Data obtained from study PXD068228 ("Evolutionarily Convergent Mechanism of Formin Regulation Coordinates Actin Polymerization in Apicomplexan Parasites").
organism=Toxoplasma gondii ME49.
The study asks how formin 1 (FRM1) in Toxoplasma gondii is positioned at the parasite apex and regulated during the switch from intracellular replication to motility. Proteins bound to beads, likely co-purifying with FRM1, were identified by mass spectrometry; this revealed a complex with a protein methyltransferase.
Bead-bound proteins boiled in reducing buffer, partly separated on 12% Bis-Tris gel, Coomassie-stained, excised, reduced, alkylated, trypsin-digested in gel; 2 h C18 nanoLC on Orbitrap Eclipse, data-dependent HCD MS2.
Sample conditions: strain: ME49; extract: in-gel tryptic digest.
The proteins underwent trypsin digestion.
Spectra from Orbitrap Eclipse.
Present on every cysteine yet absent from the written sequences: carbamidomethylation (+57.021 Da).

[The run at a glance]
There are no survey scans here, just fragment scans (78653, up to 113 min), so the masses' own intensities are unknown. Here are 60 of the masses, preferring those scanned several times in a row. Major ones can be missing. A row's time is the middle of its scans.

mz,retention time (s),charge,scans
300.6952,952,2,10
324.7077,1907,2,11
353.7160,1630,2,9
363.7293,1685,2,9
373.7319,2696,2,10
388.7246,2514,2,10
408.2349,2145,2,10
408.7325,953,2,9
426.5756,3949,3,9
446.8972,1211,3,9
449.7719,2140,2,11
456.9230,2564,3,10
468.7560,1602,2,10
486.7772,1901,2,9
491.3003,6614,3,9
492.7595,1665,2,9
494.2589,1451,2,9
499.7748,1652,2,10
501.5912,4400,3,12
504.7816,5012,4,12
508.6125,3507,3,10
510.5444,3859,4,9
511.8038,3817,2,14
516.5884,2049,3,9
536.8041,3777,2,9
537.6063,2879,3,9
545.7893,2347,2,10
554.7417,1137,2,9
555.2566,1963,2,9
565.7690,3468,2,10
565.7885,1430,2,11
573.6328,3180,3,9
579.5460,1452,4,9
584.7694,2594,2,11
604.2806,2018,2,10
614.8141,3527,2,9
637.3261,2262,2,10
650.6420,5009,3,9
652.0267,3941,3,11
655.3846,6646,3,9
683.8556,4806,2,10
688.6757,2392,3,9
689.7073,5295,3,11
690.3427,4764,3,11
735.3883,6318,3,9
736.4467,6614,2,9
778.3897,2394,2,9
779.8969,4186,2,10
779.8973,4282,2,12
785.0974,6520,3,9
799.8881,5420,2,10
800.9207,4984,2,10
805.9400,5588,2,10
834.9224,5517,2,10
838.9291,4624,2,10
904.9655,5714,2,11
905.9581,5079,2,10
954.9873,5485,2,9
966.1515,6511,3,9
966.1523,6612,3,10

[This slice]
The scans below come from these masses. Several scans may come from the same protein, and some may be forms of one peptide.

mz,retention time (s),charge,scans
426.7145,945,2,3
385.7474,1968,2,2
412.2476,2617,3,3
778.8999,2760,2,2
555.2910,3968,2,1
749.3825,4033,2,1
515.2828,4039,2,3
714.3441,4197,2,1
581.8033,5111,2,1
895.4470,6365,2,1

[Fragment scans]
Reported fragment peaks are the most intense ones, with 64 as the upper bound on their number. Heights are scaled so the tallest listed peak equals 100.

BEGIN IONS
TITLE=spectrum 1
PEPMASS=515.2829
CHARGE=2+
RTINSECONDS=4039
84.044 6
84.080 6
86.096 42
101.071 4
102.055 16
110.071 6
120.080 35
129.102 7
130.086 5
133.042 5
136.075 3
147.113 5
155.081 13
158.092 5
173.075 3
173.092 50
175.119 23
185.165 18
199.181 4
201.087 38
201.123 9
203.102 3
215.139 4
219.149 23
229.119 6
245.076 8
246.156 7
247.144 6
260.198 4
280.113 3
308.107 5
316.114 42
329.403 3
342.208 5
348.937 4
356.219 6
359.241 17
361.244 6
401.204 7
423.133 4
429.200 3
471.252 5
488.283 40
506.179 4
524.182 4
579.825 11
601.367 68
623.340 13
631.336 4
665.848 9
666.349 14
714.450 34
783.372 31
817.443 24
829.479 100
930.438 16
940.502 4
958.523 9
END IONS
Possible identities:
1) AEDLLELAR | 99%
Fragment ions: y1+ = 175.119, y2+ = 246.156, y3+ = 359.241, y4+ = 488.283, y5+ = 601.367, y6+ = 714.450, y7+ = 829.479, y8+ = 958.523, b2+ = 201.087, b3+ = 316.114, b4+ = 429.200, y1-NH3+ = 158.092, y4-NH3+ = 471.252, y8-H2O+ = 940.502, a2+ = 173.092, a4+ = 401.204, int. DL-CO = 201.123, int. DL = 229.119, int. ED = 245.076, int. LLE = 356.219, imm E-H2O = 84.044, imm L/I = 86.096, imm E = 102.055

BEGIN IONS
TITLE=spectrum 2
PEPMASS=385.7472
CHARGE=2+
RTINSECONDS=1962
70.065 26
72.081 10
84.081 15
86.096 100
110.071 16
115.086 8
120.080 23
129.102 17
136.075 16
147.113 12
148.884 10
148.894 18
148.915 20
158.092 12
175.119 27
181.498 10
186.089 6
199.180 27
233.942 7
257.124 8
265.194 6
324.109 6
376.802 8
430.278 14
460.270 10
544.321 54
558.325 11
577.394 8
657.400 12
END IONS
Possible identities:
1) LLNAALR | 98%
Fragment ions: y1+ = 175.119, y4+ = 430.278, y5+ = 544.321, y6+ = 657.400, y1-NH3+ = 158.092, a2+ = 199.180, int. NA = 186.089, int. NAA = 257.124, imm L/I = 86.096

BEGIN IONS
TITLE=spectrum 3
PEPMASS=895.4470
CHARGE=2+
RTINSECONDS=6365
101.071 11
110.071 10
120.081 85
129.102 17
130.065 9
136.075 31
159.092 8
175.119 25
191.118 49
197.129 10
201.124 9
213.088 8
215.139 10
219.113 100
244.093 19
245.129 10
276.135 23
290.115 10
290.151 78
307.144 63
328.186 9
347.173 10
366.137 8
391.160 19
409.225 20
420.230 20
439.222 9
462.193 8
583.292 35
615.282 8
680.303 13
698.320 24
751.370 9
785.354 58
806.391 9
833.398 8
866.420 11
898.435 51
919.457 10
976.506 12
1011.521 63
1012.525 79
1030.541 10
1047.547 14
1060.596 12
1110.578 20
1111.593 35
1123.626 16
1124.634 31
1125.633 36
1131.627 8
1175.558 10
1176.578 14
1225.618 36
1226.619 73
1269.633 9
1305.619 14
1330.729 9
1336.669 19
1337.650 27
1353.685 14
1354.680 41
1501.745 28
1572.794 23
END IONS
Possible identities:
1) FAAFQDVLLSDYLCK | 99%
Fragment ions: y2+ = 307.144, y3+ = 420.230, y4+ = 583.292, y5+ = 698.320, y6+ = 785.354, y7+ = 898.435, y8+ = 1011.521, y10+ = 1225.618, y11+ = 1353.685, b2+ = 219.113, b3+ = 290.151, b6+ = 680.303, y1-H2O+ = 129.102, y2-NH3+ = 290.115, a2+ = 191.118, int. LS = 201.124, int. QD = 244.093, int. FQ = 276.135, int. DVL = 328.186, int. AFQ = 347.173, int. FQD = 391.160, imm Q = 101.071, imm F = 120.081, imm Y = 136.075, y8+ M+1 = 1012.525

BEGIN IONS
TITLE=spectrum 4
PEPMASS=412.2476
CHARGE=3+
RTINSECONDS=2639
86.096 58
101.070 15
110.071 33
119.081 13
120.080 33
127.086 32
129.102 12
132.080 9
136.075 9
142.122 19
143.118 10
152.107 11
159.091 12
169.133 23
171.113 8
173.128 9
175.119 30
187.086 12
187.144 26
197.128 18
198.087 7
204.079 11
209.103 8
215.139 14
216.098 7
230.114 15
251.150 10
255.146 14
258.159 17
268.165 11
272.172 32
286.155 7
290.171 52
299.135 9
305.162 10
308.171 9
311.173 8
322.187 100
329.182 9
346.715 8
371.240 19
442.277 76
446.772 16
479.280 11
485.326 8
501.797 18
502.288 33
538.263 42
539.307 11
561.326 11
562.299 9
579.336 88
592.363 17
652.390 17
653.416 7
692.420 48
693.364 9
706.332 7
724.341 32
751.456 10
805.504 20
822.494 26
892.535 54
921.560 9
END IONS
Possible identities:
1) LTQSLLHAVPR | 99%
Fragment ions: y1+ = 175.119, y2+ = 272.172, y3+ = 371.240, y4+ = 442.277, y5+ = 579.336, y5++ = 290.171, y6+ = 692.420, y6++ = 346.715, y7+ = 805.504, y8+ = 892.535, y8++ = 446.772, y10++ = 561.326, b2+ = 215.139, y2-NH3+ = 255.146, y9-H2O++ = 501.797, y9-NH3++ = 502.288, b2-H2O+ = 197.128, a2+ = 187.144, int. AV-CO = 143.118, int. AV = 171.113, int. QS-H2O = 198.087, int. HA = 209.103, int. QS = 216.098, int. TQ = 230.114, int. LH = 251.150, int. AVP = 268.165, int. HAV = 308.171, int. QSL-H2O = 311.173, int. LHA = 322.187, int. QSL = 329.182, imm L/I = 86.096, imm Q = 101.070, imm H = 110.071
Apparently also in the isolation window: GCPVAVLHNLR, charge 3, m/z 412.56; its peaks: y4+ = 539.307, y5+ = 652.390, y6+ = 751.456, y7+ = 822.494, y8+ = 921.560

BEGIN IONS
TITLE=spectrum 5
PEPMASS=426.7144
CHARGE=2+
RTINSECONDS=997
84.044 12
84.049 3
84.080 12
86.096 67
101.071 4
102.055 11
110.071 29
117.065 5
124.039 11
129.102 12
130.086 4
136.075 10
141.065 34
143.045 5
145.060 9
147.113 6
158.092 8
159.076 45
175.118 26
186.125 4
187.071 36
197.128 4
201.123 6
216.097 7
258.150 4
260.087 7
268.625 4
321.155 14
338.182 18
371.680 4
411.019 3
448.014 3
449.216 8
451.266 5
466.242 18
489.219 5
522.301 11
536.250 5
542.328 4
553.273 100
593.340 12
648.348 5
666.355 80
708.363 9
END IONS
Possible identities:
1) SGDAALYR | 99%
Fragment ions: y1+ = 175.118, y2+ = 338.182, y3+ = 451.266, y4+ = 522.301, y5+ = 593.340, y6+ = 708.363, b2+ = 145.060, b3+ = 260.087, y1-NH3+ = 158.092, y2-NH3+ = 321.155, a2+ = 117.065, imm L/I = 86.096, imm Y = 136.075

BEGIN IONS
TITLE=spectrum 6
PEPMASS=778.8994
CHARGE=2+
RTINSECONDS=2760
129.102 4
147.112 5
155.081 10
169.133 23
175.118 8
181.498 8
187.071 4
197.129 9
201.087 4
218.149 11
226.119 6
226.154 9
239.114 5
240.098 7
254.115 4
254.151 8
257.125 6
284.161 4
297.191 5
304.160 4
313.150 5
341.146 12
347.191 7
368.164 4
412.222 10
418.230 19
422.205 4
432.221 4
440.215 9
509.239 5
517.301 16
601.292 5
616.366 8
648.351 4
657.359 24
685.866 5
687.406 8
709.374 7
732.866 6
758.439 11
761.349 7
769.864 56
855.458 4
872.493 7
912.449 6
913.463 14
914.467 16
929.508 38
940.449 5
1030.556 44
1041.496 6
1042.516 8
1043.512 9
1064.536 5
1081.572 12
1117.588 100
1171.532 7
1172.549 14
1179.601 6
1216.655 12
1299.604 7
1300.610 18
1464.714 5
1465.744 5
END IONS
Possible identities:
1) DAGPVSTGNAAVVAEAK | 99%
Fragment ions: y1+ = 147.112, y2+ = 218.149, y3+ = 347.191, y4+ = 418.230, y5+ = 517.301, y6+ = 616.366, y7+ = 687.406, y8+ = 758.439, y9+ = 872.493, y10+ = 929.508, y11+ = 1030.556, y12+ = 1117.588, y13+ = 1216.655, y14++ = 657.359, y15++ = 685.866, b2+ = 187.071, b4+ = 341.146, b5+ = 440.215, y1-H2O+ = 129.102, y9-NH3+ = 855.458, y14-H2O++ = 648.351, b5-H2O+ = 422.205, b6-H2O+ = 509.239, a4+ = 313.150, a5+ = 412.222, int. GP = 155.081, int. PV-CO = 169.133, int. PV = 197.129, int. AE = 201.087, int. AGP = 226.119, int. GPV = 254.151, int. NAA = 257.125, int. PVS = 284.161

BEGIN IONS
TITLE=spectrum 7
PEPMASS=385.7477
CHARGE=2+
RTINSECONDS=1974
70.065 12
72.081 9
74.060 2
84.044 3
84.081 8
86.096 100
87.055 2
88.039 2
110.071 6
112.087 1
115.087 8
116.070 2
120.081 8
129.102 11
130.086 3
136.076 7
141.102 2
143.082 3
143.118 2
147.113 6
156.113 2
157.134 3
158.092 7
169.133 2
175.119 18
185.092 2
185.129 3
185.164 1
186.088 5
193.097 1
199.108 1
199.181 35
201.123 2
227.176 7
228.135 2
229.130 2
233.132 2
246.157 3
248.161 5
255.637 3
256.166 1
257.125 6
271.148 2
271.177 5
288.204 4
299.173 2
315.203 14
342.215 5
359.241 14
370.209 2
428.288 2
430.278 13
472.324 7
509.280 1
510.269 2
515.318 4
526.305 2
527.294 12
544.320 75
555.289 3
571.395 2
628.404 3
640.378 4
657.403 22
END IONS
Same precursor as scan 2 and at about the same time. Recurring here: that scan's y1+, y4+, y5+ and y6+.
Possible identities:
1) LLNAALR | 99%
Fragment ions: y1+ = 175.119, y2+ = 288.204, y3+ = 359.241, y4+ = 430.278, y5+ = 544.320, y6+ = 657.403, b2+ = 227.176, y1-NH3+ = 158.092, y2-NH3+ = 271.177, y3-NH3+ = 342.215, y5-NH3+ = 527.294, y6-NH3+ = 640.378, a2+ = 199.181, int. AA-CO = 115.087, int. AA = 143.082, int. AL-CO = 157.134, int. AL = 185.129, int. NA = 186.088, int. LN = 228.135, int. AAL = 256.166, int. NAA = 257.125, int. LNA = 299.173, int. LNAA = 370.209, imm L/I = 86.096, imm N = 87.055, imm R-NH3 = 112.087

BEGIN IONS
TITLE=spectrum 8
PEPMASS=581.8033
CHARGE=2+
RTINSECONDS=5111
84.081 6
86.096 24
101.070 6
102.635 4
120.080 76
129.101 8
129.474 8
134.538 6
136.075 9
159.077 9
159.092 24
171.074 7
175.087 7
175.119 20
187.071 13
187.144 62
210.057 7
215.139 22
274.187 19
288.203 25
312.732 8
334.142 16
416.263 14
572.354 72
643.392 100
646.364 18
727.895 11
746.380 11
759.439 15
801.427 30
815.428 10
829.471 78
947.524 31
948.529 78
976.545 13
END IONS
Possible identities:
1) DAFWAGVLQR | 99%
Fragment ions: y1+ = 175.119, y3+ = 416.263, y5+ = 572.354, y6+ = 643.392, y7+ = 829.471, y8+ = 976.545, b2+ = 187.071, b3+ = 334.142, a2+ = 159.077, imm L/I = 86.096, imm Q = 101.070, imm F = 120.080, imm W = 159.092

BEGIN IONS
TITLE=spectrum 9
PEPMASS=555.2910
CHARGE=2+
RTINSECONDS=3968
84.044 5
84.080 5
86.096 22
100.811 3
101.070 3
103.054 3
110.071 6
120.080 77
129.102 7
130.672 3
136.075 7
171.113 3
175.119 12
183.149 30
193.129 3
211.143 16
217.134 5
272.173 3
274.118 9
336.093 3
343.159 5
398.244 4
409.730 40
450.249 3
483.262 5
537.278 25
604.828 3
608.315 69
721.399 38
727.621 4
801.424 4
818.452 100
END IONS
Possible identities:
1) GSFPLASFQR | 99%
Fragment ions: y1+ = 175.119, y3+ = 450.249, y4+ = 537.278, y5+ = 608.315, y6+ = 721.399, y7+ = 818.452, y7++ = 409.730, y8++ = 483.262, y7-NH3+ = 801.424, b3-H2O+ = 274.118, int. PL-CO = 183.149, int. PL = 211.143, imm Q-NH3 = 84.044, imm L/I = 86.096, imm Q = 101.070, imm F = 120.080

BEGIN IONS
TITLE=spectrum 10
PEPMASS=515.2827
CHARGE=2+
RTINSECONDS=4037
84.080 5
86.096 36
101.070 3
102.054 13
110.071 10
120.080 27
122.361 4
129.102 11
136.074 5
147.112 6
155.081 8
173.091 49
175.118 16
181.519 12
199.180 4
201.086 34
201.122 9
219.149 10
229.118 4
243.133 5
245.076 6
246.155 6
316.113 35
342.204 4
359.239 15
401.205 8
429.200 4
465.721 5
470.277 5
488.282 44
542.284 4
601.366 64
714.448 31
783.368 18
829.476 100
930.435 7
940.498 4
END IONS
The same precursor as scan 1 and at about the same time. The peaks in common include that scan's b4+, y1+, y2+, y3+, y4+, y5+, y6+ and y7+.
Possible identities:
1) AEDLLELAR | 99%
Fragment ions: y1+ = 175.118, y2+ = 246.155, y3+ = 359.239, y4+ = 488.282, y5+ = 601.366, y6+ = 714.448, y7+ = 829.476, b2+ = 201.086, b3+ = 316.113, b4+ = 429.200, b5+ = 542.284, y8-H2O+ = 940.498, a2+ = 173.091, a4+ = 401.205, int. DL-CO = 201.122, int. DL = 229.118, int. LE = 243.133, int. ED = 245.076, int. DLL = 342.204, imm L/I = 86.096, imm E = 102.054

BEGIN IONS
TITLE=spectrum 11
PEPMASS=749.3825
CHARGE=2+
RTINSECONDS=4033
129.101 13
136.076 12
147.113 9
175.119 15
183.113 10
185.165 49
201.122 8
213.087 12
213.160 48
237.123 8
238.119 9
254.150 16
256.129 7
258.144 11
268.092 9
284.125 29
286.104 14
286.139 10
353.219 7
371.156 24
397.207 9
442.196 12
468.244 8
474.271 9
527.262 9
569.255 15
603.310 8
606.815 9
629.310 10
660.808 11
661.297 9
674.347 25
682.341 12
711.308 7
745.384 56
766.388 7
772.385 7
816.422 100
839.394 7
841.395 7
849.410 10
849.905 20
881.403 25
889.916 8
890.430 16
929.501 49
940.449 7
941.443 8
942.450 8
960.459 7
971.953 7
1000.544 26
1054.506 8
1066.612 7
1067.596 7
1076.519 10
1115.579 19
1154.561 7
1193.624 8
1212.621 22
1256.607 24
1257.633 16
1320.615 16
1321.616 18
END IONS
Possible identities:
1) LGDPDALAAAEVAER | 99%
Fragment ions: y1+ = 175.119, y4+ = 474.271, y5+ = 603.310, y6+ = 674.347, y7+ = 745.384, y8+ = 816.422, y9+ = 929.501, y10+ = 1000.544, y11+ = 1115.579, y12+ = 1212.621, y12++ = 606.815, b3+ = 286.139, b6+ = 569.255, b7+ = 682.341, a3+ = 258.144, int. PDA = 284.125, int. PDAL = 397.207, int. PDALA = 468.244

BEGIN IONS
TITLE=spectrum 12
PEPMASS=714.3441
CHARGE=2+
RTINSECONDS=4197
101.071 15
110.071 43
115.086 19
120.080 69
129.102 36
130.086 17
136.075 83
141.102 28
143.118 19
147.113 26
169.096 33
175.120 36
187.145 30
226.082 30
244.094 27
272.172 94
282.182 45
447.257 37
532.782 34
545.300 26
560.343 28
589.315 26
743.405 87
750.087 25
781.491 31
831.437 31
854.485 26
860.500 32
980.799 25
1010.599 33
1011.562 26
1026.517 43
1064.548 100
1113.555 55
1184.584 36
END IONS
Possible identities:
1) ENASGDFFLSNVK | 99%
Fragment ions: y1+ = 147.113, y4+ = 447.257, y5+ = 560.343, y7+ = 854.485, y9+ = 1026.517, y10+ = 1113.555, y11+ = 1184.584, b2+ = 244.094, y1-H2O+ = 129.102, y1-NH3+ = 130.086, b2-H2O+ = 226.082, imm F = 120.080

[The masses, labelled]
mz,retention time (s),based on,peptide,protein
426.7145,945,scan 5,SGDAALYR,CBF/Mak21 family protein (A0A125YPA7)
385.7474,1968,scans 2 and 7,LLNAALR,CBF/Mak21 family protein (A0A125YPA7)
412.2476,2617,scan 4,LTQSLLHAVPR,CBF/Mak21 family protein (A0A125YPA7)
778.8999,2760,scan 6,DAGPVSTGNAAVVAEAK,CBF/Mak21 family protein (A0A125YPA7)
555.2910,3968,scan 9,GSFPLASFQR,CBF/Mak21 family protein (A0A125YPA7)
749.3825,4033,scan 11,LGDPDALAAAEVAER,CBF/Mak21 family protein (A0A125YPA7)
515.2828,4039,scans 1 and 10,AEDLLELAR,CBF/Mak21 family protein (A0A125YPA7)
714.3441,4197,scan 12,ENASGDFFLSNVK,CBF/Mak21 family protein (A0A125YPA7)
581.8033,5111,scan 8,DAFWAGVLQR,CBF/Mak21 family protein (A0A125YPA7)
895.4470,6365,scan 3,FAAFQDVLLSDYLCK,CBF/Mak21 family protein (A0A125YPA7)

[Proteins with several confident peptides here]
- Scans 1, 2, 3, 4, 5, 6, 7, 8, 9, 10, 11 and 12: 10 peptides of CBF/Mak21 family protein (TGME49_319658, A0A125YPA7). These scans cover residues 5-21, 131-140, 151-165, 223-231, 282-294, 298-305, 325-335, 381-395, 443-449 and 547-556 of its 674 residues.